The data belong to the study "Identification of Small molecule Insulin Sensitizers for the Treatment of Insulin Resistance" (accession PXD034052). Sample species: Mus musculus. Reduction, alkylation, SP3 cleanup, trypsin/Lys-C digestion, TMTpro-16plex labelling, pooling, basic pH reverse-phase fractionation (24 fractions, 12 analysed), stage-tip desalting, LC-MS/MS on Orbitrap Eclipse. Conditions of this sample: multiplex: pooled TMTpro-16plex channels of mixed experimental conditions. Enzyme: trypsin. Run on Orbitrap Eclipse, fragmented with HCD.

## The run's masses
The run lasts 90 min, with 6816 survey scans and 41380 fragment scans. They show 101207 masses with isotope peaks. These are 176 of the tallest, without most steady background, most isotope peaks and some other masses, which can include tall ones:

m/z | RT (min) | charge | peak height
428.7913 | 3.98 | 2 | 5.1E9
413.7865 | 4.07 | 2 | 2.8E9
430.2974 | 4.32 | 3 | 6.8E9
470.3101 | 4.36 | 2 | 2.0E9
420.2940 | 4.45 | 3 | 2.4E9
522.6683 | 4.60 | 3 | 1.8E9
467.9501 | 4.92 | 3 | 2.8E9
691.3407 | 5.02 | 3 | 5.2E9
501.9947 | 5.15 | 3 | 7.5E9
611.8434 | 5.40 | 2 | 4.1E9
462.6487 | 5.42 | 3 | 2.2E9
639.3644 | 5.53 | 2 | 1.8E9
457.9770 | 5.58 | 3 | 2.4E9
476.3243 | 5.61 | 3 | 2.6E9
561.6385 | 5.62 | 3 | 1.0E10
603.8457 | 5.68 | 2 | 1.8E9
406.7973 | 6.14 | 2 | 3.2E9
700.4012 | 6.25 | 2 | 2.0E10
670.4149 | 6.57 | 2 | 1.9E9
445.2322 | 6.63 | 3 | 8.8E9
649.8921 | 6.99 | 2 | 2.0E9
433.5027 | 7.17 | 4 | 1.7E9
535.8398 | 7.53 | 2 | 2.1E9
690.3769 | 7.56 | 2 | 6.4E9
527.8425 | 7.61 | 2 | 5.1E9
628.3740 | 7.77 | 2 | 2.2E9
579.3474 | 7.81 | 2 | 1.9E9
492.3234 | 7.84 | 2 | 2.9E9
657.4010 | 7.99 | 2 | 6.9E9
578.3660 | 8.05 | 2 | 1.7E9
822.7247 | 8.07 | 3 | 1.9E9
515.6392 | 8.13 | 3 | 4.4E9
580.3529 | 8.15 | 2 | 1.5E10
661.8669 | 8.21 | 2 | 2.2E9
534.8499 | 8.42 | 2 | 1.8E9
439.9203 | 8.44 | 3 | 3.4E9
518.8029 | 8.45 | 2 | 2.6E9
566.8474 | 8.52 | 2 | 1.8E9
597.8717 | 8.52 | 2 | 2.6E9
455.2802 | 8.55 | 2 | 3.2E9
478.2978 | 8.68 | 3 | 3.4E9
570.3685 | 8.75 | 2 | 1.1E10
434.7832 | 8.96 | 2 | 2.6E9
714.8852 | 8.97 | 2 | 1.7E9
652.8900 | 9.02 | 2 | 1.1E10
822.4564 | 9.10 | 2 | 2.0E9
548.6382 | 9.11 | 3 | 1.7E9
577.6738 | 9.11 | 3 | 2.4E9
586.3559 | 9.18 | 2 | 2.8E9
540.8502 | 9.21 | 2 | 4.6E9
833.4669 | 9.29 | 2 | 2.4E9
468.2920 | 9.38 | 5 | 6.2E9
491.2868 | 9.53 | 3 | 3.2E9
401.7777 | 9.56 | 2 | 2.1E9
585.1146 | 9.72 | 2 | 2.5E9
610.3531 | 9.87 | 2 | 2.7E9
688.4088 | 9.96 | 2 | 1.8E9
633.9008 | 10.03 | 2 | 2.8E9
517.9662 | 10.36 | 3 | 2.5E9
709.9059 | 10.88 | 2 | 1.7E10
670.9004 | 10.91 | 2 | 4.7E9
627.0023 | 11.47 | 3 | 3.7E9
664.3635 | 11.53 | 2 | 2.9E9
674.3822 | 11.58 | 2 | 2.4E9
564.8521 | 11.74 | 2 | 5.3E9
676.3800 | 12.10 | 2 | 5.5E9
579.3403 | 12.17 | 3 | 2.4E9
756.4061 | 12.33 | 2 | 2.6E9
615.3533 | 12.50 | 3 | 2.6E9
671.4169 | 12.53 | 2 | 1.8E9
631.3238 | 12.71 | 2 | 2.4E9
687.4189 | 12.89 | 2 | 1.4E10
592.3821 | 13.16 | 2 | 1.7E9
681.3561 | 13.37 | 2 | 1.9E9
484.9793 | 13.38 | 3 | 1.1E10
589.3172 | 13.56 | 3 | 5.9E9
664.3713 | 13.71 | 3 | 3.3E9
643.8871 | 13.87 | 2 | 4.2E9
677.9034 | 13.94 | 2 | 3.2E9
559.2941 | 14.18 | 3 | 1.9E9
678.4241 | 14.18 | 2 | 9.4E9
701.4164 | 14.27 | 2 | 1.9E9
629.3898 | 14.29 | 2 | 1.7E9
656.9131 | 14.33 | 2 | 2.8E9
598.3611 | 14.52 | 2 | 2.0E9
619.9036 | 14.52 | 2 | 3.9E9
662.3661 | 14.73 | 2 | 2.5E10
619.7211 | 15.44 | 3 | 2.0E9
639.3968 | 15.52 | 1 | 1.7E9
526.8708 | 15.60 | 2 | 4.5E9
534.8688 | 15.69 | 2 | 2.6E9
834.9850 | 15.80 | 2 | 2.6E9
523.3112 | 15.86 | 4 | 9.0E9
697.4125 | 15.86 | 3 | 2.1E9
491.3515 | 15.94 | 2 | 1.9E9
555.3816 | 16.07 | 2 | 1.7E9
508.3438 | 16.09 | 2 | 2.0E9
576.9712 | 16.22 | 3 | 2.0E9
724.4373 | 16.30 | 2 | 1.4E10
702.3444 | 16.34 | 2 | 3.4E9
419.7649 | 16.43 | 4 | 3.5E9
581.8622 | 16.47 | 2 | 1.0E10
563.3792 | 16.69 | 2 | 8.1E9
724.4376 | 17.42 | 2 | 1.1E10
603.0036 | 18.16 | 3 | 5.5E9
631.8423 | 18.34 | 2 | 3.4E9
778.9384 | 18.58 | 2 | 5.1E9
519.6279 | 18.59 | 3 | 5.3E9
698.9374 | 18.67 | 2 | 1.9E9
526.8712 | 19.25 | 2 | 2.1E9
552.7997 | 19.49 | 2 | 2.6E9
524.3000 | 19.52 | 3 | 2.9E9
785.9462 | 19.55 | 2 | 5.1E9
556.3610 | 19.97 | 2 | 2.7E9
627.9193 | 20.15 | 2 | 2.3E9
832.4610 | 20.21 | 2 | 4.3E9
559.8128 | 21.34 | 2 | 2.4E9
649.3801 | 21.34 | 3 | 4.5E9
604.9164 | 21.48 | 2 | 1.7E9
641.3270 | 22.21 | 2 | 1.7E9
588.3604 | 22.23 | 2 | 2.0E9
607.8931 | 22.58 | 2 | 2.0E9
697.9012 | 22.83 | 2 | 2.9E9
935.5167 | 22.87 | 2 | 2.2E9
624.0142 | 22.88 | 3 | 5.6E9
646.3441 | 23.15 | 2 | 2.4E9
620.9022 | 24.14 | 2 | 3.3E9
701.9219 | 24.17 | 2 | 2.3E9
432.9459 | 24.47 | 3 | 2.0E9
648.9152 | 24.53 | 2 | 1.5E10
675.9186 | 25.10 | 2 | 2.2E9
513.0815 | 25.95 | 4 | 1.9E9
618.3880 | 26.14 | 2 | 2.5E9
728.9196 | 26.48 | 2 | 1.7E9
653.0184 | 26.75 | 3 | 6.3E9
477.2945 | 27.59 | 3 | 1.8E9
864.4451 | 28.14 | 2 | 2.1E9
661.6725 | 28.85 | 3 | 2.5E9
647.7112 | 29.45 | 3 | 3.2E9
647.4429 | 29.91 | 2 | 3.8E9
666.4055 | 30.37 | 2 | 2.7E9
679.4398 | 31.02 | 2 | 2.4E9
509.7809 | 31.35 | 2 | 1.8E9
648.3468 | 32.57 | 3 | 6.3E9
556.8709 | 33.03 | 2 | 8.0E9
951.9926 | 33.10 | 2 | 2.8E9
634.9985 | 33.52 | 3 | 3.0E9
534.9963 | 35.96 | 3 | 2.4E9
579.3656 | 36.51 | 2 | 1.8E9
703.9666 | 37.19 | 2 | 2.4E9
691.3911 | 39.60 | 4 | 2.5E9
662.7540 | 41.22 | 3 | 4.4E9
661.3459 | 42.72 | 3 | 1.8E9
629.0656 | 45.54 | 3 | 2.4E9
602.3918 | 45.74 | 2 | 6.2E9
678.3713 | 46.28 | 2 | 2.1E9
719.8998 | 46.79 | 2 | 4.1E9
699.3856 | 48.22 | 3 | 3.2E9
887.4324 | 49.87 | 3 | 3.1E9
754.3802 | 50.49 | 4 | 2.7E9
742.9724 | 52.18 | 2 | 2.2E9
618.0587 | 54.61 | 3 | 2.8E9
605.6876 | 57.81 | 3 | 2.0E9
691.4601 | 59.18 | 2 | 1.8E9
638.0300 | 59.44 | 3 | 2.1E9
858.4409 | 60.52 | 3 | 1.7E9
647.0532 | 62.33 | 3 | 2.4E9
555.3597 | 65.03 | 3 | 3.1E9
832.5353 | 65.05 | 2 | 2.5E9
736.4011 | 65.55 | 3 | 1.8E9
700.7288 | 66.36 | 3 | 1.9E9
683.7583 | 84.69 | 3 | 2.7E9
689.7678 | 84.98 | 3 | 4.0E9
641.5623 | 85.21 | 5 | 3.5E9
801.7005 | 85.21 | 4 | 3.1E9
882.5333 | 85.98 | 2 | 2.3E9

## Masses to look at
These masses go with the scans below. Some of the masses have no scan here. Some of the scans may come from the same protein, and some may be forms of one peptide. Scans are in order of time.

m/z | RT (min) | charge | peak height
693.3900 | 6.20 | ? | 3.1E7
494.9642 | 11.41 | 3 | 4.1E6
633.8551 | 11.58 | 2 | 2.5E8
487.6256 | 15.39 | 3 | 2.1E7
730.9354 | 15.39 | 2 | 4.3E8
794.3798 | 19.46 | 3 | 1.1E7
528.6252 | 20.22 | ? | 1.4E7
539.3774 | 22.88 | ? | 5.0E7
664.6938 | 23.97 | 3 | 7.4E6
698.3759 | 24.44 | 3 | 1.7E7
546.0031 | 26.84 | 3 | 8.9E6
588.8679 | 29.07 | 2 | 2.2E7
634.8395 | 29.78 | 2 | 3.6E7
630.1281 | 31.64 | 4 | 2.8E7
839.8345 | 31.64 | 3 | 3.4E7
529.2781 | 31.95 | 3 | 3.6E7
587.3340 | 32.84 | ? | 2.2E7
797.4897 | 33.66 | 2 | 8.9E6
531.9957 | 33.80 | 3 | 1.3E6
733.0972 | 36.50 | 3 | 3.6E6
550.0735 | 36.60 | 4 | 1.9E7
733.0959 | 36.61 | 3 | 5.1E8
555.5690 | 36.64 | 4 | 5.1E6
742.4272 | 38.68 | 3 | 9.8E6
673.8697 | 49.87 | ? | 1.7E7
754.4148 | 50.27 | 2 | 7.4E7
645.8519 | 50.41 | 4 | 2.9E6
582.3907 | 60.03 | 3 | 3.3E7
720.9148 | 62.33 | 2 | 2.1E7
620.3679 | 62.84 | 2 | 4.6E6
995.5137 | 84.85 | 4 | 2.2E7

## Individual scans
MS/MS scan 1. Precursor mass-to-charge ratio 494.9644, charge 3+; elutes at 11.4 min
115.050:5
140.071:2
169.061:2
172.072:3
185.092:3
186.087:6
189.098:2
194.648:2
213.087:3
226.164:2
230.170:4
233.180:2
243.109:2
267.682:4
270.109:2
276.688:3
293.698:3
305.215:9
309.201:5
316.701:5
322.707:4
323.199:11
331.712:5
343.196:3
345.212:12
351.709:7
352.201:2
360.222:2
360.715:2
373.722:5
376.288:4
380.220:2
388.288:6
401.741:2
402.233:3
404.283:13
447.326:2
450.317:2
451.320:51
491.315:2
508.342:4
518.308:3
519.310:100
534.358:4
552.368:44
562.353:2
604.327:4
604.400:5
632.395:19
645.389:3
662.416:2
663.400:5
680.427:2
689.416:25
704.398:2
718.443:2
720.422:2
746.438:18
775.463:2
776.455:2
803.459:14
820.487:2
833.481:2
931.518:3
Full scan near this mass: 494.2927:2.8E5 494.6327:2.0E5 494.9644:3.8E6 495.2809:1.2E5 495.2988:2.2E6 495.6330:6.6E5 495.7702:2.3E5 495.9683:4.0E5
Explained peaks: 451.320 = y1 +K(+304.21) | 226.164 = y1 2+ | 552.368 = y2 +T | 276.688 = y2 2+ | 680.427 = y3 +Q | 404.283 = b1 +(+304.21)-V | 519.310 = b2 +D | 632.395 = b3 +I | 689.416 = b4 +G | 746.438 = b5 +G | 803.459 = b6 +G | 931.518 = b7 +Q | 534.358 = y2-H2O | 267.682 = y2-H2O 2+ | 662.416 = y3-H2O | 663.400 = y3-NH3 | 331.712 = y3-H2O 2+ | 720.422 = y4-NH3 | 360.222 = y4-H2O 2+ | 360.715 = y4-NH3 2+ | 776.455 = y5-H2O | 833.481 = y6-H2O | 376.288 = a1 | 491.315 = a2 | 604.400 = a3 | 718.443 = a5 | 775.463 = a6 | 115.050 = internal-GG | 172.072 = internal-GGG | 186.087 = internal-GQ | 243.109 = internal-GGQ | 305.215 = tag ion
Interpretation: (+304.21)-VDIGGGQTK(+304.21)
Certainty: 0.99

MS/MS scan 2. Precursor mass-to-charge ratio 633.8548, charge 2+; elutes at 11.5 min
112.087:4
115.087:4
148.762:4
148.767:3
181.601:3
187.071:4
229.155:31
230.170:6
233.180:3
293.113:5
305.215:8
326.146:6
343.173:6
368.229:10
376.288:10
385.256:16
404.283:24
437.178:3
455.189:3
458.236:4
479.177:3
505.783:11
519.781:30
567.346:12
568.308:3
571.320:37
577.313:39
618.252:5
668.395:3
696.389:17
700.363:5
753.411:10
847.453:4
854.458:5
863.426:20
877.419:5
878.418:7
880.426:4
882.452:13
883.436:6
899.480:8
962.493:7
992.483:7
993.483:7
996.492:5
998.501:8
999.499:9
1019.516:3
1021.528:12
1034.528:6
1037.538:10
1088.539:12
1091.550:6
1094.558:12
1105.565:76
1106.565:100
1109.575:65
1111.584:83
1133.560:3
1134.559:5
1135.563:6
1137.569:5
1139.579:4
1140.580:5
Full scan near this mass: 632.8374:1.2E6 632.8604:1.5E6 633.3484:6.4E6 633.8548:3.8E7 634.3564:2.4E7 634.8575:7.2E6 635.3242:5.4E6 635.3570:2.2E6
Explained peaks: 229.155 = y2 +PL | 385.256 = y3 +R | 571.320 = y5 +GE | 700.363 = y6 +E | 863.426 = y7 +Y | 404.283 = b1 +(+304.21)-V | 567.346 = b2 +Y | 696.389 = b3 +E | 753.411 = b4 +G | 882.452 = b5 +E | 519.781 = b6 2+ +R | 568.308 = b7 2+ +P | 368.229 = y3-NH3 | 1021.528 = b6-NH3 | 376.288 = a1 | 668.395 = a3 | 854.458 = a5 | 343.173 = internal-GER | 479.177 = internal-YEGE | 112.087 = R-NH3 immonium | 305.215 = tag ion
Interpretation: (+304.21)-VYEGERPL
Certainty: 0.99

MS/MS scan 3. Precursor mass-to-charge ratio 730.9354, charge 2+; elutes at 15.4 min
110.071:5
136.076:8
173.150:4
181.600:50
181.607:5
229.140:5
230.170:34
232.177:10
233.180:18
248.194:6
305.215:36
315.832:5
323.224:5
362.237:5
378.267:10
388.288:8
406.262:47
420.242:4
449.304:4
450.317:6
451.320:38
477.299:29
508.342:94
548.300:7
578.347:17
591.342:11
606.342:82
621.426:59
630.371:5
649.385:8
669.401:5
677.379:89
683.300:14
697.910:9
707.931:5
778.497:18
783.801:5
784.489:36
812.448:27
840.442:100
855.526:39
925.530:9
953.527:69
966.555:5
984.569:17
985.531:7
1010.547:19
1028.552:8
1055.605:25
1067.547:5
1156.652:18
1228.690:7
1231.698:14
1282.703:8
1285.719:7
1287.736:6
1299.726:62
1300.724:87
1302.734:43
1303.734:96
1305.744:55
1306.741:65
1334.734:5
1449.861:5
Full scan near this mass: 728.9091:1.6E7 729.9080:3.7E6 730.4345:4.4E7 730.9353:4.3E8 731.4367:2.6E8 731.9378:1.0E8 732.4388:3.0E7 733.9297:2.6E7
Explained peaks: 451.320 = y1 +K(+304.21) | 508.342 = y2 +G | 621.426 = y3 +L | 784.489 = y4 +Y | 855.526 = y5 +A | 984.569 = y6 +E | 1055.605 = y7 +A | 406.262 = b1 +(+304.21)-T | 477.299 = b2 +A | 606.342 = b3 +E | 677.379 = b4 +A | 840.442 = b5 +Y | 953.527 = b6 +L | 1010.547 = b7 +G | 966.555 = y6-H2O | 378.267 = a1 | 449.304 = a2 | 578.347 = a3 | 649.385 = a4 | 812.448 = a5 | 925.530 = a6 | 136.076 = Y immonium | 305.215 = tag ion
Interpretation: (+304.21)-TAEAYLGK(+304.21)
Certainty: 0.99

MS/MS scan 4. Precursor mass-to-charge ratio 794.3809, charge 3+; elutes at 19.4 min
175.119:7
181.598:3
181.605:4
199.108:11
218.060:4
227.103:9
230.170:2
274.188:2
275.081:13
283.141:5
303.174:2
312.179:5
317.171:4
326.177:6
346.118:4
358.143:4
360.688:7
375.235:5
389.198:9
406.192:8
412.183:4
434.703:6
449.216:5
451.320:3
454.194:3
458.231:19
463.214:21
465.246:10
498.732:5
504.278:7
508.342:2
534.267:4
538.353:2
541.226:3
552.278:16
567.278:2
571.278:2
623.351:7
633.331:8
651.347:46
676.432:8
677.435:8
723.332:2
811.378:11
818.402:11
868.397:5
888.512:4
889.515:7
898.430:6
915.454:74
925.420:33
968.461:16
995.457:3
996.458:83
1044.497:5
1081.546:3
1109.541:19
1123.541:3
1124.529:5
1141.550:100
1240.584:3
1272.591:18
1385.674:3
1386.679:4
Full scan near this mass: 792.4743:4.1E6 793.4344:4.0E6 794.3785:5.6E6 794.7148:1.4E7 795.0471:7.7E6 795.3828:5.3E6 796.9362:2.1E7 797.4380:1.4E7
Explained peaks: 175.119 = y1 +R | 274.188 = y2 +V | 375.235 = y3 +T | 504.278 = y4 +E | 818.402 = y7 +GQE | 915.454 = y8 +P | 458.231 = y8 2+ | 1044.497 = y9 +E | 1141.550 = y10 +P | 571.278 = y10 2+ | 1272.591 = y11 +M | 1385.674 = y12 +I | 465.246 = b1 +(+304.21)-C(+57.02) | 552.278 = b2 +S | 651.347 = b3 +V | 811.378 = b4 +C(+57.02) | 868.397 = b5 +G | 925.420 = b6 +G | 996.458 = b7 +A | 1109.541 = b8 +I | 1240.584 = b9 +M | 898.430 = y8-NH3 | 1123.541 = y10-H2O | 1124.529 = y10-NH3 | 534.267 = b2-H2O | 623.351 = a3 | 968.461 = a7 | 1081.546 = a8 | 199.108 = internal-PE-CO | 218.060 = internal-C(+57.02)G | 227.103 = internal-PE | 275.081 = internal-C(+57.02)GG | 283.141 = internal-PGQ | 346.118 = internal-C(+57.02)GGA | 358.143 = internal-MPE | 412.183 = internal-EPGQ | 541.226 = internal-PGQEE | 1386.679 = y12 iso1
Interpretation: (+304.21)-C(+57.02)SVC(+57.02)GGAIMPEPGQEETVR
Certainty: 0.99

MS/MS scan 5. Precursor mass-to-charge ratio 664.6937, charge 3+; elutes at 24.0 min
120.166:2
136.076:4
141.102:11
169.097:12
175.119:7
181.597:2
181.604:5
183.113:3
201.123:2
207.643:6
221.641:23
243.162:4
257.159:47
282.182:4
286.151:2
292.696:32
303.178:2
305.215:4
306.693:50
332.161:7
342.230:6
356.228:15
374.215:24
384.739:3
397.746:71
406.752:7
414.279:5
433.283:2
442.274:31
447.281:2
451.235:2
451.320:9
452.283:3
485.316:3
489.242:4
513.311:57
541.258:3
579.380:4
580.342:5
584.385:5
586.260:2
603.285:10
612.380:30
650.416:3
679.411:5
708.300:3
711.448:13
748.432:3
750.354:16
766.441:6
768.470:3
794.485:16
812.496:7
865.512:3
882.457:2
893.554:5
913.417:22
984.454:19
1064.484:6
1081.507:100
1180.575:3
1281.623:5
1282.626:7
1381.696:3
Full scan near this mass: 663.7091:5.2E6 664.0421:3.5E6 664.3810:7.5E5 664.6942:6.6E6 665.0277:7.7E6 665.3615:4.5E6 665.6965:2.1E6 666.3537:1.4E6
Explained peaks: 175.119 = y1 +R | 303.178 = y2 +Q | 374.215 = y3 +A | 489.242 = y4 +D | 603.285 = y5 +N | 750.354 = y6 +F | 913.417 = y7 +Y | 984.454 = y8 +A | 1081.507 = y9 +P | 541.258 = y9 2+ | 1180.575 = y10 +V | 1281.623 = y11 +T | 442.274 = b1 +(+304.21)-H | 221.641 = b1 2+ | 513.311 = b2 +A | 257.159 = b2 2+ | 612.380 = b3 +V | 306.693 = b3 2+ | 711.448 = b4 +V | 356.228 = b4 2+ | 812.496 = b5 +T | 406.752 = b5 2+ | 286.151 = y2-NH3 | 586.260 = y5-NH3 | 1064.484 = y9-NH3 | 794.485 = b5-H2O | 397.746 = b5-H2O 2+ | 893.554 = b6-H2O | 447.281 = b6-H2O 2+ | 414.279 = a1 | 485.316 = a2 | 584.385 = a3 | 141.102 = internal-PA-CO | 169.097 = internal-PA | 183.113 = internal-VT-H2O | 201.123 = internal-VT | 332.161 = internal-PAY | 708.300 = internal-PAYFND | 136.076 = Y immonium | 305.215 = tag ion | 1282.626 = y11 iso1
Interpretation: (+304.21)-HAVVTVPAYFNDAQR
Certainty: 0.99

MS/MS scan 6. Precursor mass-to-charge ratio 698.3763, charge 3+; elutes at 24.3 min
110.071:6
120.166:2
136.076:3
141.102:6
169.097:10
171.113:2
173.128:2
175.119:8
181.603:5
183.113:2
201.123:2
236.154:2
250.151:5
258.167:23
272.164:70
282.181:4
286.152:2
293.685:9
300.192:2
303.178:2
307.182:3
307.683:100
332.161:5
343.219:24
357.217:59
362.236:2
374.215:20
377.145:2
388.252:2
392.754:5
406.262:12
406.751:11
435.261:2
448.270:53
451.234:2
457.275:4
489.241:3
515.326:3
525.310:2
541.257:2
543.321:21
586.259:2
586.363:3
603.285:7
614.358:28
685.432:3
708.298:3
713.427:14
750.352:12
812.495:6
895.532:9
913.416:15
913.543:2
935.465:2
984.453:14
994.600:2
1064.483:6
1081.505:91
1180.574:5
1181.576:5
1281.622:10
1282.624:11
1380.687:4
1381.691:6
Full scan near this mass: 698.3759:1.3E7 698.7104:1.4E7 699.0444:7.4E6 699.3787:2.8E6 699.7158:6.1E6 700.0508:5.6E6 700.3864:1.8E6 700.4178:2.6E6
Compared with scan 5, the neutral mass is about 101.05 Da heavier. Shared peaks include scan 5's y5, y6, y7, y8, y9, y9 2+, y10 and y11. Moved by the same mass, divided by the ion's charge: that scan's b1 to 543.321 (b2 here), b1 2+ to 272.164 (b2 2+ here), b2 to 614.358 (b3 here), b2 2+ to 307.683 (b3 2+ here), b3 to 713.427 (b4 here).
Explained peaks: 175.119 = y1 +R | 303.178 = y2 +Q | 374.215 = y3 +A | 489.241 = y4 +D | 603.285 = y5 +N | 750.352 = y6 +F | 913.416 = y7 +Y | 984.453 = y8 +A | 1081.505 = y9 +P | 541.257 = y9 2+ | 1180.574 = y10 +V | 1281.622 = y11 +T | 1380.687 = y12 +V | 406.262 = b1 +(+304.21)-T | 543.321 = b2 +H | 272.164 = b2 2+ | 614.358 = b3 +A | 307.683 = b3 2+ | 713.427 = b4 +V | 357.217 = b4 2+ | 812.495 = b5 +V | 406.751 = b5 2+ | 913.543 = b6 +T | 457.275 = b6 2+ | 286.152 = y2-NH3 | 586.259 = y5-NH3 | 1064.483 = y9-NH3 | 525.310 = b2-H2O | 895.532 = b6-H2O | 448.270 = b6-H2O 2+ | 994.600 = b7-H2O | 515.326 = a2 | 586.363 = a3 | 685.432 = a4 | 141.102 = internal-PA-CO | 169.097 = internal-PA | 171.113 = internal-AV | 173.128 = internal-VT-CO | 183.113 = internal-VT-H2O | 201.123 = internal-VT | 282.181 = internal-VVT-H2O | 300.192 = internal-VVT | 332.161 = internal-PAY | 377.145 = internal-FND | 708.298 = internal-PAYFND | 110.071 = H immonium | 136.076 = Y immonium | 1181.576 = y10 iso1 | 1282.624 = y11 iso1 | 1381.691 = y12 iso1
Interpretation: (+304.21)-THAVVTVPAYFNDAQR
Certainty: 0.99

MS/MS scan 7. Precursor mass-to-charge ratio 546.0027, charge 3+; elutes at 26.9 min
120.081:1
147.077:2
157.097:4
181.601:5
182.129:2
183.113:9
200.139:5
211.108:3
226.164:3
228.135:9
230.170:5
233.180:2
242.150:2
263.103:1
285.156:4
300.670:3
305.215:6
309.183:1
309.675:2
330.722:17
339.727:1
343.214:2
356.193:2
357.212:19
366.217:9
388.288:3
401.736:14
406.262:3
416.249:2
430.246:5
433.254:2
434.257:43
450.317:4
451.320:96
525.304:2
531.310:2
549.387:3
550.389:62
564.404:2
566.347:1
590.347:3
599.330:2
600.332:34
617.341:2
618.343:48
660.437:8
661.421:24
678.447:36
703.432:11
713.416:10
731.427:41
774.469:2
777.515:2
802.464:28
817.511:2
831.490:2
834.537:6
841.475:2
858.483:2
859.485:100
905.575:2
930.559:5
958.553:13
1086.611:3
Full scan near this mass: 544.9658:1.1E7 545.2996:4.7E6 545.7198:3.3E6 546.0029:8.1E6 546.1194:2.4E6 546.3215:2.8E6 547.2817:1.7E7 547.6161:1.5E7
Explained peaks: 451.320 = y1 +K(+304.21) | 226.164 = y1 2+ | 550.389 = y2 +V | 678.447 = y3 +Q | 339.727 = y3 2+ | 777.515 = y4 +V | 834.537 = y5 +G | 905.575 = y6 +A | 434.257 = b1 +(+304.21)-E | 531.310 = b2 +P | 618.343 = b3 +S | 731.427 = b4 +L | 802.464 = b5 +A | 859.485 = b6 +G | 958.553 = b7 +V | 1086.611 = b8 +Q | 660.437 = y3-H2O | 661.421 = y3-NH3 | 817.511 = y5-NH3 | 600.332 = b3-H2O | 713.416 = b4-H2O | 841.475 = b6-H2O | 406.262 = a1 | 590.347 = a3 | 703.432 = a4 | 774.469 = a5 | 831.490 = a6 | 930.559 = a7 | 157.097 = internal-GV | 200.139 = internal-VQ-CO | 228.135 = internal-VQ | 242.150 = internal-LAG | 285.156 = internal-GVQ | 356.193 = internal-AGVQ | 525.304 = internal-PSLAGV | 305.215 = tag ion
Interpretation: (+304.21)-EPSLAGVQVK(+304.21)
Certainty: 0.99

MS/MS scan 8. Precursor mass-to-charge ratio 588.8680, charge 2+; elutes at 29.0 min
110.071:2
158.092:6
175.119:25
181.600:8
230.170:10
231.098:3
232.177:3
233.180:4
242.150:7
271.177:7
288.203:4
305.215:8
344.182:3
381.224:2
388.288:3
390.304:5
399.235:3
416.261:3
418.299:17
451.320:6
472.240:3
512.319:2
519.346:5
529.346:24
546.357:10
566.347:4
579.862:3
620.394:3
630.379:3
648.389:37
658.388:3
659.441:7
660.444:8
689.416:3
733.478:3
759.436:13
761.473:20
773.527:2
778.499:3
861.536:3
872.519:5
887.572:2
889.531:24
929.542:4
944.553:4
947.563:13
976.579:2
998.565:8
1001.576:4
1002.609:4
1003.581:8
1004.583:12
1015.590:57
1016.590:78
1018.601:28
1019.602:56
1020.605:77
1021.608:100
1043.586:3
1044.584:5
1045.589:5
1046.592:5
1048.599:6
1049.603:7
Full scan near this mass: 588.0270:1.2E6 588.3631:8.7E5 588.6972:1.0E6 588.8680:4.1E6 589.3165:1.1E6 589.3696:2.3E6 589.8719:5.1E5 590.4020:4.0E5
Explained peaks: 175.119 = y1 +R | 288.203 = y2 +L | 416.261 = y3 +Q | 529.346 = y4 +L | 658.388 = y5 +E | 759.436 = y6 +T | 418.299 = b1 +(+304.21)-L | 519.346 = b2 +T | 648.389 = b3 +E | 761.473 = b4 +L | 889.531 = b5 +Q | 1002.609 = b6 +L | 158.092 = y1-NH3 | 271.177 = y2-NH3 | 399.235 = y3-NH3 | 512.319 = y4-NH3 | 630.379 = b3-H2O | 390.304 = a1 | 620.394 = a3 | 733.478 = a4 | 861.536 = a5 | 579.862 = prec-H2O 2+ | 344.182 = internal-TEL | 472.240 = internal-TELQ | 305.215 = tag ion
Interpretation: (+304.21)-LTELQLR
Certainty: 0.90

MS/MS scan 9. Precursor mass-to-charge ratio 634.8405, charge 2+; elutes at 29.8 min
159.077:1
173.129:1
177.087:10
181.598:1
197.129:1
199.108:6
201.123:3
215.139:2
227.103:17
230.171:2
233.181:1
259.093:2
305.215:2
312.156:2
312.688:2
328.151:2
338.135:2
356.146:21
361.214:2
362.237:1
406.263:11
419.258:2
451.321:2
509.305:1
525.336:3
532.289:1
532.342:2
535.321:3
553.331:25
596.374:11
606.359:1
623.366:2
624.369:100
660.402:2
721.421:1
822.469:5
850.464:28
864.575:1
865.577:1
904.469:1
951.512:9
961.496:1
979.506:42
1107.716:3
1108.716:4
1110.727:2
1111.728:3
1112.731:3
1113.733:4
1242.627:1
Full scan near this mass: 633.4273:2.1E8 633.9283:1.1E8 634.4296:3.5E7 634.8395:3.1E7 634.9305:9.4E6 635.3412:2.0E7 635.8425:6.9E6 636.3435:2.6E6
Explained peaks: 177.087 = y2 +SA | 406.263 = b1 +(+304.21)-T | 553.331 = b2 +F | 624.369 = b3 +A | 721.421 = b4 +P | 850.464 = b5 +E | 979.506 = b6 +E | 159.077 = y2-H2O | 535.321 = b2-H2O | 606.359 = b3-H2O | 961.496 = b6-H2O | 525.336 = a2 | 596.374 = a3 | 822.469 = a5 | 951.512 = a6 | 173.129 = internal-IS-CO | 199.108 = internal-PE-CO | 201.123 = internal-IS | 227.103 = internal-PE | 259.093 = internal-EE | 338.135 = internal-PEE-H2O | 356.146 = internal-PEE | 305.215 = tag ion
Interpretation: (+304.21)-TFAPEEISA
Certainty: 0.99

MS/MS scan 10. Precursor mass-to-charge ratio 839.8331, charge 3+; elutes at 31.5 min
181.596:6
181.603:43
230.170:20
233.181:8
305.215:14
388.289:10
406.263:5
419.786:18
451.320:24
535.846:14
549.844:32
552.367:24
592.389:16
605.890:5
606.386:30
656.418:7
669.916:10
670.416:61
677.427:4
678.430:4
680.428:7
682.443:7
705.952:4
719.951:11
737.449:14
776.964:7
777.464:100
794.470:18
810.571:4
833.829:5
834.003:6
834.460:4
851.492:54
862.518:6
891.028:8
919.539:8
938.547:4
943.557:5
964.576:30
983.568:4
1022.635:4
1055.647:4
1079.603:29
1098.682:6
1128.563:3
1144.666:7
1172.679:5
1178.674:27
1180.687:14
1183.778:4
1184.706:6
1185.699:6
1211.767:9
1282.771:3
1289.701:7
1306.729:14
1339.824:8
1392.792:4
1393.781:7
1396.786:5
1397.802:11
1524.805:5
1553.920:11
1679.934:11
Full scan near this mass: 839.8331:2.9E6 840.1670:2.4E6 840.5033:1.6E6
Against scan 1, this peptide measures about 1034.61 Da heavier. Shared peaks include that scan's y1, y2 and y3. Moved by the same mass: that scan's b2 to 1553.920 (b8 here).
Explained peaks: 451.320 = y1 +K(+304.21) | 552.367 = y2 +T | 680.428 = y3 +Q | 737.449 = y4 +G | 794.470 = y5 +G | 851.492 = y6 +G | 964.576 = y7 +I | 1079.603 = y8 +D | 1178.674 = y9 +V | 1306.729 = y10 +Q | 1679.934 = y13 +PYI | 406.263 = b1 +(+304.21)-T | 419.786 = b2 2+ +K(+304.21) | 1098.682 = b4 +PY | 549.844 = b4 2+ | 1211.767 = b5 +I | 606.386 = b5 2+ | 1339.824 = b6 +Q | 670.416 = b6 2+ | 719.951 = b7 2+ +V | 1553.920 = b8 +D | 777.464 = b8 2+ | 834.003 = b9 2+ +I | 862.518 = b10 2+ +G | 891.028 = b11 2+ +G | 919.539 = b12 2+ +G | 983.568 = b13 2+ +Q | 834.460 = y6-NH3 | 1289.701 = y10-NH3 | 810.571 = a2 | 1183.778 = a5 | 833.829 = prec-H2O 3+ | 305.215 = tag ion
Interpretation: (+304.21)-TK(+304.21)PYIQVDIGGGQTK(+304.21)
Certainty: 0.99

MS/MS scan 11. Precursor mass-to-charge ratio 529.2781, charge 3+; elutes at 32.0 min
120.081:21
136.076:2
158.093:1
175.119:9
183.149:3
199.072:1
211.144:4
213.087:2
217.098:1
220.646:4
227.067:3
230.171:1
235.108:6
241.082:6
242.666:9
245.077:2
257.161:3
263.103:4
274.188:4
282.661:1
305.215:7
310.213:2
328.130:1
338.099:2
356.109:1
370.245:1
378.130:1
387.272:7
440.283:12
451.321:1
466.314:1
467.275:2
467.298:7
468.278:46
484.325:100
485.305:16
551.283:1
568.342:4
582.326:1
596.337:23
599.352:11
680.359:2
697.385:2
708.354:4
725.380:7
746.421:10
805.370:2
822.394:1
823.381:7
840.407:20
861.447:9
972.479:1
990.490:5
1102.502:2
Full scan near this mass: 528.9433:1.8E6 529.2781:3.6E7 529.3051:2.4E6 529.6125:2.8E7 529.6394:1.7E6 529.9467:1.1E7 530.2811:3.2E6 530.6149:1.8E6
Explained peaks: 175.119 = y1 +R | 274.188 = y2 +V | 387.272 = y3 +L | 484.325 = y4 +P | 242.666 = y4 2+ | 599.352 = y5 +D | 746.421 = y6 +F | 861.447 = y7 +D | 990.490 = y8 +E | 468.278 = b1 +(+304.21)-Y | 596.337 = b2 +Q | 725.380 = b3 +E | 840.407 = b4 +D | 1102.502 = b6 +FD | 158.093 = y1-NH3 | 257.161 = y2-NH3 | 370.245 = y3-NH3 | 466.314 = y4-H2O | 467.298 = y4-NH3 | 582.326 = y5-NH3 | 972.479 = y8-H2O | 708.354 = b3-NH3 | 822.394 = b4-H2O | 823.381 = b4-NH3 | 440.283 = a1 | 568.342 = a2 | 697.385 = a3 | 183.149 = internal-PL-CO | 211.144 = internal-PL | 213.087 = internal-DP | 227.067 = internal-ED-H2O | 235.108 = internal-DF-CO | 245.077 = internal-ED | 263.103 = internal-DF | 310.213 = internal-PLV | 378.130 = internal-DFD | 120.081 = F immonium | 136.076 = Y immonium | 305.215 = tag ion
Interpretation: (+304.21)-YQEDFDPLVR
Certainty: 0.99

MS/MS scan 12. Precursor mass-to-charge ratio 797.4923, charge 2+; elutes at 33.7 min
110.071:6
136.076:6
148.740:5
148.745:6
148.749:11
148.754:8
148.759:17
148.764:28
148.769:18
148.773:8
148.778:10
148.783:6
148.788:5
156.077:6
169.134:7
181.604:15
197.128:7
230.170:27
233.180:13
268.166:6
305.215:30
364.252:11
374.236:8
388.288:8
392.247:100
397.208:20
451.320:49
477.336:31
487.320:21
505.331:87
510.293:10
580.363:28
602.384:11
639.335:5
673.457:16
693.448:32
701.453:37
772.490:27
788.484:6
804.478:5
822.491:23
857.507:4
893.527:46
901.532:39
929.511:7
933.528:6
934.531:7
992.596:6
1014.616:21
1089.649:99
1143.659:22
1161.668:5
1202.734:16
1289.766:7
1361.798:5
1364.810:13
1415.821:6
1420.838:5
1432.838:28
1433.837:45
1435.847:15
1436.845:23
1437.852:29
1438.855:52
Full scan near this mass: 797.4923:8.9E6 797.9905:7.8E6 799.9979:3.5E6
Explained peaks: 451.320 = y1 +K(+304.21) | 580.363 = y2 +E | 693.448 = y3 +I | 822.491 = y4 +E | 893.527 = y5 +A | 992.596 = y6 +V | 1089.649 = y7 +P | 1202.734 = y8 +L | 392.247 = b1 +(+304.21)-S | 505.331 = b2 +L | 602.384 = b3 +P | 701.453 = b4 +V | 772.490 = b5 +A | 901.532 = b6 +E | 1014.616 = b7 +I | 1143.659 = b8 +E | 804.478 = y4-H2O | 487.320 = b2-H2O | 364.252 = a1 | 477.336 = a2 | 673.457 = a4 | 788.484 = prec-H2O 2+ | 169.134 = internal-PV-CO | 197.128 = internal-PV | 268.166 = internal-PVA | 397.208 = internal-PVAE | 510.293 = internal-PVAEI | 639.335 = internal-PVAEIE | 305.215 = tag ion
Interpretation: (+304.21)-SLPVAEIEK(+304.21)
Certainty: 0.99

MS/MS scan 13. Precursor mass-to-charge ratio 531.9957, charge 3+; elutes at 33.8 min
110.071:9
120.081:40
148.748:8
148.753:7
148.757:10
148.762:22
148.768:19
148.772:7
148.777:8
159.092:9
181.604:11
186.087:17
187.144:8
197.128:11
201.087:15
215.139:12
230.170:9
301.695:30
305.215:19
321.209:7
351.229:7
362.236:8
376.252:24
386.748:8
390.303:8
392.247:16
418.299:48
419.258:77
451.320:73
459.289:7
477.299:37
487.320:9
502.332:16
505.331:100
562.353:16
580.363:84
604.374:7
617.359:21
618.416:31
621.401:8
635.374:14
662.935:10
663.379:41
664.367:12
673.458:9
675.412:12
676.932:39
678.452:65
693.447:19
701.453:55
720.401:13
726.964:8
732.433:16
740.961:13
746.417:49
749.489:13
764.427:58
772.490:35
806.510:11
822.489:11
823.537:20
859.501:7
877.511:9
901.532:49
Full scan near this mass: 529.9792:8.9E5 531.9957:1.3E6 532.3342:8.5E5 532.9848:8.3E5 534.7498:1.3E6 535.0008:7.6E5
Same neutral mass as scan 12, at another charge and at about the same time. Recurring here: that scan's b2, b4, b5, b6, y1, y2, y3 and y4.
Explained peaks: 451.320 = y1 +K(+304.21) | 580.363 = y2 +E | 693.447 = y3 +I | 822.489 = y4 +E | 392.247 = b1 +(+304.21)-S | 505.331 = b2 +L | 701.453 = b4 +PV | 772.490 = b5 +A | 901.532 = b6 +E | 562.353 = y2-H2O | 487.320 = b2-H2O | 673.458 = a4 | 305.215 = tag ion
Interpretation: (+304.21)-SLPVAEIEK(+304.21)
Certainty: 0.99

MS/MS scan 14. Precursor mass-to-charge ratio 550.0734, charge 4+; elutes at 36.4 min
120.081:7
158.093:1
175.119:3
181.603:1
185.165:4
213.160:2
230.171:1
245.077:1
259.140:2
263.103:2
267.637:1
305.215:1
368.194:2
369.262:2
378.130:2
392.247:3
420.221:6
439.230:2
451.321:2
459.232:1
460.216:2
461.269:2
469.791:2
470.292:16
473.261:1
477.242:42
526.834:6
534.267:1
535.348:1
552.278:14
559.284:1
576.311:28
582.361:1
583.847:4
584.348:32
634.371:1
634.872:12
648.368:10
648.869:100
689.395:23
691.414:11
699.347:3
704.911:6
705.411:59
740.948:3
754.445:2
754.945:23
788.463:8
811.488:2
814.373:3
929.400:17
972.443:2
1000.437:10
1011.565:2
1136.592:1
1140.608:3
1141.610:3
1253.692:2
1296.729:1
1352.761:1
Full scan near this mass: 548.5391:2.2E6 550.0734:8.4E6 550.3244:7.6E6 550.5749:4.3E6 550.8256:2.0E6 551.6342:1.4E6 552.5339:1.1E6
Explained peaks: 175.119 = y1 +R | 420.221 = y4 +GST | 477.242 = y5 +G | 576.311 = y6 +V | 689.395 = y7 +L | 788.463 = y8 +V | 369.262 = b1 2+ +(+304.21)-K(+304.21) | 470.292 = b3 2+ +SD | 526.834 = b4 2+ +I | 584.348 = b5 2+ +D | 1296.729 = b6 +E | 648.869 = b6 2+ | 705.411 = b7 2+ +I | 754.945 = b8 2+ +V | 811.488 = b9 2+ +L | 158.093 = y1-NH3 | 259.140 = y2-NH3 | 459.232 = y5-H2O | 460.216 = y5-NH3 | 559.284 = y6-NH3 | 185.165 = internal-IV-CO | 213.160 = internal-IV | 245.077 = internal-DE | 305.215 = tag ion
Interpretation: (+304.21)-K(+304.21)SDIDEIVLVGGSTR
Certainty: 0.99

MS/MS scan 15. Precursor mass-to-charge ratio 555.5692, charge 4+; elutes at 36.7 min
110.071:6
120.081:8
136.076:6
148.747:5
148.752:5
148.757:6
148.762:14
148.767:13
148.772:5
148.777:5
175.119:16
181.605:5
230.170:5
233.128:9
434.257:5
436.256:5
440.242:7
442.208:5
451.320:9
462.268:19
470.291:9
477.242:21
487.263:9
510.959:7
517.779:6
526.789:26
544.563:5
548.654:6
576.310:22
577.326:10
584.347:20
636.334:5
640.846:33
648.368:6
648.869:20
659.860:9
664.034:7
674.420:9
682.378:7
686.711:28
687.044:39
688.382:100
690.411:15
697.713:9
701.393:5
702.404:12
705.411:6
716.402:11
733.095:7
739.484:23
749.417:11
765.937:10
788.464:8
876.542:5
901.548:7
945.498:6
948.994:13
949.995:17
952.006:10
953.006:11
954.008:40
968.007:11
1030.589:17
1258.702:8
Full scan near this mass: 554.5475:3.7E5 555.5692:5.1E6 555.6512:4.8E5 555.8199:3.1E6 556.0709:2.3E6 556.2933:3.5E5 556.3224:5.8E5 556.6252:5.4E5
Relative to scan 14, this peptide measures about 21.98 Da heavier. Recurring here: that scan's b3 2+, b5 2+, y1, y5, y6 and y8. Shifted by that mass, divided by the ion's charge: scan 14's b6 2+ to 659.860, b7 2+ to 716.402, b8 2+ to 765.937.
Explained peaks: 175.119 = y1 +R | 477.242 = y5 | 576.310 = y6 +V | 788.464 = y8 +VL | 901.548 = y9 +I | 526.789 = y10 2+ +E(+21.98) | 640.846 = y12 2+ +ID | 470.291 = b3 2+ +(+304.21)-K(+304.21)SD | 584.347 = b5 2+ +ID | 659.860 = b6 2+ +E(+21.98) | 716.402 = b7 2+ +I | 765.937 = b8 2+ +V | 517.779 = y10-H2O 2+
Interpretation: (+304.21)-K(+304.21)SDIDEIVLVGGSTR with a sodium ion in place of a proton (+21.982 Da); the site is not settled
Certainty: 0.90

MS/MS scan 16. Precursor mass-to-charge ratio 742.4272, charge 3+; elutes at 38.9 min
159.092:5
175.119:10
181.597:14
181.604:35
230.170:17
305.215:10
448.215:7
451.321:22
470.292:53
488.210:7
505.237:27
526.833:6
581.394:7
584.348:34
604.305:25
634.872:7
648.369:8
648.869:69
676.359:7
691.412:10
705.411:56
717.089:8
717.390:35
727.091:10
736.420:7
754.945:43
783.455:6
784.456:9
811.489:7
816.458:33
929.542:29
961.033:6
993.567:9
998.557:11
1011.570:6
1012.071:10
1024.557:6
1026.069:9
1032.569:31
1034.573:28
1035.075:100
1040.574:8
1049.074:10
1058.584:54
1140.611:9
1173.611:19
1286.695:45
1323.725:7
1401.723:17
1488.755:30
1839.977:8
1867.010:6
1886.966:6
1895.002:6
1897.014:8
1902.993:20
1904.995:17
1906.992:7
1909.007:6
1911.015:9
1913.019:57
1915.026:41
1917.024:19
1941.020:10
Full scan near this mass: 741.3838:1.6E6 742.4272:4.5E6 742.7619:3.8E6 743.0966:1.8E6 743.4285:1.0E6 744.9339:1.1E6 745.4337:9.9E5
Compared with scan 14, the neutral mass is about 28.00 Da heavier. Recurring here: that scan's b3 2+, b4 2+, b5 2+, b6 2+, b7 2+, b8 2+, b9 2+ and y1. Moved by the same mass: scan 14's y4 to 448.215, y5 to 505.237, y6 to 604.305, y7 to 717.390, y8 to 816.458.
Explained peaks: 175.119 = y1 +R | 448.215 = y4 +GS(+27.99)T | 505.237 = y5 +G | 604.305 = y6 +V | 717.390 = y7 +L | 816.458 = y8 +V | 929.542 = y9 +I | 1058.584 = y10 +E | 1173.611 = y11 +D | 1286.695 = y12 +I | 1401.723 = y13 +D | 1488.755 = y14 +S | 470.292 = b3 2+ +(+304.21)-K(+304.21)SD | 526.833 = b4 2+ +I | 584.348 = b5 2+ +D | 648.869 = b6 2+ +E | 705.411 = b7 2+ +I | 754.945 = b8 2+ +V | 811.489 = b9 2+ +L | 488.210 = y5-NH3 | 1040.574 = y10-H2O | 736.420 = prec-H2O 3+ | 305.215 = tag ion
Interpretation: (+304.21)-K(+304.21)SDIDEIVLVGGS(+27.99)TR
Certainty: 0.60
Runners-up: (+304.21)-K(+304.21)SDIDEIVLVGGST(+27.99)R, probability 0.25
Localization is not certain.

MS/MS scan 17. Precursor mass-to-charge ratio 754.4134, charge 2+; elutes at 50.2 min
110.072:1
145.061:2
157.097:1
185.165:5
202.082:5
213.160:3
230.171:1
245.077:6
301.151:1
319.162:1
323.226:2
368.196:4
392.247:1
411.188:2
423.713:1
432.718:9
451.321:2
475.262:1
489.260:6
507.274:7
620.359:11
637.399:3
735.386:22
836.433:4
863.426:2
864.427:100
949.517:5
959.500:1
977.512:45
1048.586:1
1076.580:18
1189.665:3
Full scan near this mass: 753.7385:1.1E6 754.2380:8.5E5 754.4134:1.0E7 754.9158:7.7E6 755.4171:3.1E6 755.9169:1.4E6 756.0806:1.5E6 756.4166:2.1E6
Explained peaks: 319.162 = y4 | 392.247 = b1 +(+304.21)-S | 507.274 = b2 +D | 620.359 = b3 +I | 735.386 = b4 +D | 864.427 = b5 +E | 977.512 = b6 +I | 1076.580 = b7 +V | 1189.665 = b8 +L | 145.061 = y2-H2O | 202.082 = y3-H2O | 301.151 = y4-H2O | 489.260 = b2-H2O | 959.500 = b6-H2O | 836.433 = a5 | 949.517 = a6 | 1048.586 = a7 | 157.097 = internal-VG | 185.165 = internal-IV-CO | 213.160 = internal-IV | 245.077 = internal-DE
Interpretation: (+304.21)-SDIDEIVLVGGS
Certainty: 0.99

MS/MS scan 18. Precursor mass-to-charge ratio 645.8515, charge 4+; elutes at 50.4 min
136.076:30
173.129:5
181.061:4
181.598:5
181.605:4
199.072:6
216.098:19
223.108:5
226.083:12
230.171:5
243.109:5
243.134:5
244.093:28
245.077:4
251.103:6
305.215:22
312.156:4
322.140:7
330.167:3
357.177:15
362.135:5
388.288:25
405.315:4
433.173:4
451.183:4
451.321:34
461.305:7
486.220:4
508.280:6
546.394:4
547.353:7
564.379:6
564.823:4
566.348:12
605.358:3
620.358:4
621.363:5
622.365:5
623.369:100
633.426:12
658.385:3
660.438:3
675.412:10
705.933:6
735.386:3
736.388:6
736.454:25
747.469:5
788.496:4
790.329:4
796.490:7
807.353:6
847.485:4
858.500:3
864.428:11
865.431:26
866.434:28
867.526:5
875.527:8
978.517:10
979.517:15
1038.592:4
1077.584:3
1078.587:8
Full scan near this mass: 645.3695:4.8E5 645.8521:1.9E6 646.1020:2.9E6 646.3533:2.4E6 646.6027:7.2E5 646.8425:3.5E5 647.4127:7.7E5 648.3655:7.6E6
Explained peaks: 451.321 = y1 +K(+304.21) | 566.348 = y2 +D | 623.369 = y3 +G | 736.454 = y4 +I | 705.933 = y7 2+ +K(+304.21)NQ | 244.093 = b2 +NE | 357.177 = b3 +L | 486.220 = b4 +E | 807.353 = b7 +SYA | 979.517 = b14 2+ | 605.358 = y3-H2O | 847.485 = y5-NH3 | 226.083 = b2-H2O | 790.329 = b7-NH3 | 216.098 = a2 | 223.108 = internal-SY-CO | 243.109 = internal-NQ | 243.134 = internal-EL | 251.103 = internal-SY | 312.156 = internal-LES-H2O | 322.140 = internal-SYA | 330.167 = internal-LES | 451.183 = internal-ESYA | 546.394 = internal-LK(+304.21) | 547.353 = internal-K(+304.21)N | 633.426 = internal-SLK(+304.21) | 660.438 = internal-LK(+304.21)N | 675.412 = internal-K(+304.21)NQ | 747.469 = internal-SLK(+304.21)N | 788.496 = internal-LK(+304.21)NQ | 796.490 = internal-YSLK(+304.21) | 136.076 = Y immonium | 305.215 = tag ion
Interpretation: NELESYAYSLK(+304.21)NQIGDK(+304.21)
Certainty: 0.99

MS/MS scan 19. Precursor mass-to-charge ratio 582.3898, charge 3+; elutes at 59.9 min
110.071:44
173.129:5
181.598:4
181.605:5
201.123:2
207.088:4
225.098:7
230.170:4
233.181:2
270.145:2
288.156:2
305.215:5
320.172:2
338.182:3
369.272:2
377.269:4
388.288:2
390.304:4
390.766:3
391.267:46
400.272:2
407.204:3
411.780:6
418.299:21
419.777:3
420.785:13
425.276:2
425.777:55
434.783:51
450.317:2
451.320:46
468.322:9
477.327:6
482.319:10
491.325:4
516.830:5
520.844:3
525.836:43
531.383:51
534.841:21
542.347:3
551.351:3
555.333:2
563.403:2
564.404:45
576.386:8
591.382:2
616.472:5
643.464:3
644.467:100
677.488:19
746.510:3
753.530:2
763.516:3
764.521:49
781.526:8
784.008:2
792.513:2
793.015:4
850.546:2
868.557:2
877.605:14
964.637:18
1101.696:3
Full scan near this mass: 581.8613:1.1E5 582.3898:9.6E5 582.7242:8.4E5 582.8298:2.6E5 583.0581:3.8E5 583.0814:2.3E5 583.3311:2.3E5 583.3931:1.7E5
Explained peaks: 451.320 = y1 +K(+304.21) | 564.404 = y2 +I | 677.488 = y3 +L | 764.521 = y4 +S | 877.605 = y5 +L | 868.557 = b2 +(+304.21)-MK(+304.21) | 434.783 = b2 2+ | 491.325 = b3 2+ +L | 534.841 = b4 2+ +S | 591.382 = b5 2+ +L | 746.510 = y4-H2O | 850.546 = b2-H2O | 425.777 = b2-H2O 2+ | 482.319 = b3-H2O 2+ | 525.836 = b4-H2O 2+ | 576.386 = prec-H2O 3+ | 173.129 = internal-LS-CO | 201.123 = internal-LS | 305.215 = tag ion
Interpretation: (+304.21)-MK(+304.21)LSLIK(+304.21)
Certainty: 0.75

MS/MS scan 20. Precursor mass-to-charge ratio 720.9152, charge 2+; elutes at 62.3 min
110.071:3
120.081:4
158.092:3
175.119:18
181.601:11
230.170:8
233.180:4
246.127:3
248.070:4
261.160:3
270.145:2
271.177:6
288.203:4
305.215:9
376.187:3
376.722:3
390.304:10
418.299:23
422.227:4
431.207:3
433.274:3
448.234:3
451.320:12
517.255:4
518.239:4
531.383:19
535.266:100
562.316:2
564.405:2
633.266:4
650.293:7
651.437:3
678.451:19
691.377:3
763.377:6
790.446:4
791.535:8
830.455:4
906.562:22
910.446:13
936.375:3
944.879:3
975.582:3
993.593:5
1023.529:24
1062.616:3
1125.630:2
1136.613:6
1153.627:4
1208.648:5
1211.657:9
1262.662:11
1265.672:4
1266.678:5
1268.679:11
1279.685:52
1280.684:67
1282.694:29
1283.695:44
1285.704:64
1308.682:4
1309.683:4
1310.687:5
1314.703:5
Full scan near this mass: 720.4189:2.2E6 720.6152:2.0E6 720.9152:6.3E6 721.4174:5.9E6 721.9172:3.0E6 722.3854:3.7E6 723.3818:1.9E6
Explained peaks: 175.119 = y1 +R | 288.203 = y2 +L | 448.234 = y3 +C(+57.02) | 535.266 = y4 +S | 650.293 = y5 +D | 763.377 = y6 +L | 910.446 = y7 +F | 1023.529 = y8 +L | 418.299 = b1 +(+304.21)-L | 531.383 = b2 +L | 678.451 = b3 +F | 791.535 = b4 +L | 906.562 = b5 +D | 993.593 = b6 +S | 1153.627 = b7 +C(+57.02) | 158.092 = y1-NH3 | 271.177 = y2-NH3 | 431.207 = y3-NH3 | 517.255 = y4-H2O | 518.239 = y4-NH3 | 633.266 = y5-NH3 | 975.582 = b6-H2O | 390.304 = a1 | 1125.630 = a7 | 248.070 = internal-SC(+57.02) | 261.160 = internal-LF | 376.187 = internal-FLD | 120.081 = F immonium | 305.215 = tag ion
Interpretation: (+304.21)-LLFLDSC(+57.02)LR
Certainty: 0.99

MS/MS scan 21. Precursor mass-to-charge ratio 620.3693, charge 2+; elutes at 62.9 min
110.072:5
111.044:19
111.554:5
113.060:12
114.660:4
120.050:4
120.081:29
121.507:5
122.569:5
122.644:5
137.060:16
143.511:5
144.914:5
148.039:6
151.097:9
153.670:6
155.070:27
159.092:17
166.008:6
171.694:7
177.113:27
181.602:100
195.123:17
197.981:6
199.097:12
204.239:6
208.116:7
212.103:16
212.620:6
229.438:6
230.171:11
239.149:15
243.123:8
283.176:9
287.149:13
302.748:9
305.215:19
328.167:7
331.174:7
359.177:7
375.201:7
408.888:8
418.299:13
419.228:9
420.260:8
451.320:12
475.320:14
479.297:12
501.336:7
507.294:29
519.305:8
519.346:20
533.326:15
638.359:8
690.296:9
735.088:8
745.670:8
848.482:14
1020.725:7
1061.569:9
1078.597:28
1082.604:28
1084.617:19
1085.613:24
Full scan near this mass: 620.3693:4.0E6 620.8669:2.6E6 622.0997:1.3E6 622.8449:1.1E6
Explained peaks: -
Interpretation: no confident match

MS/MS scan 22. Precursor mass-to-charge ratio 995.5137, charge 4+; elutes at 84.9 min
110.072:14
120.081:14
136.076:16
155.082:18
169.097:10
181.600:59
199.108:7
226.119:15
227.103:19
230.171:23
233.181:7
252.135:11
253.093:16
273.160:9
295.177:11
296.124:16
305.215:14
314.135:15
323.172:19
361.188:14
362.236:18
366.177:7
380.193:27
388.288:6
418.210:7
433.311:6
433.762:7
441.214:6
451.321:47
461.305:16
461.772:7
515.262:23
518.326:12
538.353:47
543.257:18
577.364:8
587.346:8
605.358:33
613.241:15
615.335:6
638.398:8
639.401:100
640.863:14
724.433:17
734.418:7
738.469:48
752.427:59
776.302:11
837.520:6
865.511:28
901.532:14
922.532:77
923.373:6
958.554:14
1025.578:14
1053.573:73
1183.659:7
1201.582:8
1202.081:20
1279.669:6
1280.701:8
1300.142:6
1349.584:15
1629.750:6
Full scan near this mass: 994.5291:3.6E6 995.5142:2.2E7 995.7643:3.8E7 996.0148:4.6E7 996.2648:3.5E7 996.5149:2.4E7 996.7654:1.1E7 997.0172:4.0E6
Explained peaks: 451.321 = y1 +K(+304.21) | 538.353 = y2 +S | 639.401 = y3 +T | 738.469 = y4 +V | 901.532 = y5 +Y | 958.554 = y6 +G | 1183.659 = y9 +GPA | 640.863 = y10 2+ +P | 362.236 = b1 +(+304.21)-G | 461.305 = b2 +V | 518.326 = b3 +G | 605.358 = b4 +S | 752.427 = b5 +F | 865.511 = b6 +I | 922.532 = b7 +G | 1053.573 = b8 +M | 1279.669 = b10 +PE | 1201.582 = b19 2+ | 587.346 = b4-H2O | 734.418 = b5-H2O | 433.311 = a2 | 577.364 = a4 | 724.433 = a5 | 837.520 = a6 | 1025.578 = a8 | 155.082 = internal-PG | 169.097 = internal-PA | 199.108 = internal-TP | 226.119 = internal-GPA | 227.103 = internal-PE | 252.135 = internal-PGP | 253.093 = internal-HD | 296.124 = internal-PES-H2O | 314.135 = internal-PES | 323.172 = internal-PGPA | 366.177 = internal-LHD | 380.193 = internal-PGPAG | 543.257 = internal-PGPAGY | 110.072 = H immonium | 120.081 = F immonium | 136.076 = Y immonium | 305.215 = tag ion | 1202.081 = b19 2+ iso1
Interpretation: (+304.21)-GVGSFIGMPESLFYC(+57.02)SLHDPVTPGPAGYVTSK(+304.21)
Certainty: 0.99

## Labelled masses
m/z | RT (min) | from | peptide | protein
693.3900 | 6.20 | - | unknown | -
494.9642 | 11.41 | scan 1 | (+304.21)-VDIGGGQTK(+304.21) | Hspa5
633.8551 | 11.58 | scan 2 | (+304.21)-VYEGERPL | Hspa5
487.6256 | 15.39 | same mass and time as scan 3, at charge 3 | (+304.21)-TAEAYLGK(+304.21) | Hspa5
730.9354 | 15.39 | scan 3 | (+304.21)-TAEAYLGK(+304.21) | Hspa5
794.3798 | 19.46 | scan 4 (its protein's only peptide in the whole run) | (+304.21)-C(+57.02)SVC(+57.02)GGAIMPEPGQEETVR | Trip6 (rests on one peptide)
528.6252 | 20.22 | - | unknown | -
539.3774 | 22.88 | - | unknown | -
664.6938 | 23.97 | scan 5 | (+304.21)-HAVVTVPAYFNDAQR | Hspa5
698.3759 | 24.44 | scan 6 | (+304.21)-THAVVTVPAYFNDAQR | Hspa5
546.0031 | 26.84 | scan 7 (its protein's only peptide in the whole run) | (+304.21)-EPSLAGVQVK(+304.21) | Hdac4 (rests on one peptide)
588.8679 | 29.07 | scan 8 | (+304.21)-LTELQLR | Tmed4 (or a close relative)
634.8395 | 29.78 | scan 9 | (+304.21)-TFAPEEISA | Hspa5
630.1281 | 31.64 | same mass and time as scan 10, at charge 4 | (+304.21)-TK(+304.21)PYIQVDIGGGQTK(+304.21) | Hspa5
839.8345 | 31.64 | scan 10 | (+304.21)-TK(+304.21)PYIQVDIGGGQTK(+304.21) | Hspa5
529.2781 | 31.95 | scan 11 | (+304.21)-YQEDFDPLVR | Qtrt2
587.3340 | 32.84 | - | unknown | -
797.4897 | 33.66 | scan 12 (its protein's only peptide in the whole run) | (+304.21)-SLPVAEIEK(+304.21) | Arl4c (rests on one peptide)
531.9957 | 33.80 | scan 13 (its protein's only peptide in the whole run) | (+304.21)-SLPVAEIEK(+304.21) | Arl4c (rests on one peptide)
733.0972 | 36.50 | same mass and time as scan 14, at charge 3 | (+304.21)-K(+304.21)SDIDEIVLVGGSTR | Hspa5
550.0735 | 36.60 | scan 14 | (+304.21)-K(+304.21)SDIDEIVLVGGSTR | Hspa5
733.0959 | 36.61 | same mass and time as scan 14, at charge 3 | (+304.21)-K(+304.21)SDIDEIVLVGGSTR | Hspa5
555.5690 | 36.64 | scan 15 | (+304.21)-K(+304.21)SDIDEIVLVGGSTR with a sodium ion in place of a proton (+21.982 Da); the site is not settled | Hspa5
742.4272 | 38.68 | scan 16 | (+304.21)-K(+304.21)SDIDEIVLVGGS(+27.99)TR (site uncertain) | Hspa5
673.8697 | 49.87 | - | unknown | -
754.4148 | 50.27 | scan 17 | (+304.21)-SDIDEIVLVGGS | Hspa5
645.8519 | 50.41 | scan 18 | NELESYAYSLK(+304.21)NQIGDK(+304.21) | Hspa5
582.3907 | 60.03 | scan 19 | (+304.21)-MK(+304.21)LSLIK(+304.21) (uncertain) | Qtrt2 (or a close relative), if the peptide is right
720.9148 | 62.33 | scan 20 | (+304.21)-LLFLDSC(+57.02)LR | Qtrt2
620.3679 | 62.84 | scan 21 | unknown | -
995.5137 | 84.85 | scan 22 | (+304.21)-GVGSFIGMPESLFYC(+57.02)SLHDPVTPGPAGYVTSK(+304.21) | Qtrt2

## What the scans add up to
- Scans 1, 2, 3, 5, 6, 9, 10, 14, 15, 16, 17 and 18: 10 peptides of Endoplasmic reticulum chaperone BiP (Hspa5, P20029). These scans cover residues 125-148, 157-164, 167-182, 354-368, 466-473 and 564-580 of its 655 residues.
- Scans 11, 20 and 22: 3 peptides of Queuine tRNA-ribosyltransferase accessory subunit 2 (Qtrt2, B8ZXI1). These scans cover residues 80-111, 168-176 and 340-349 of its 415 residues. Scan 19 may belong here too.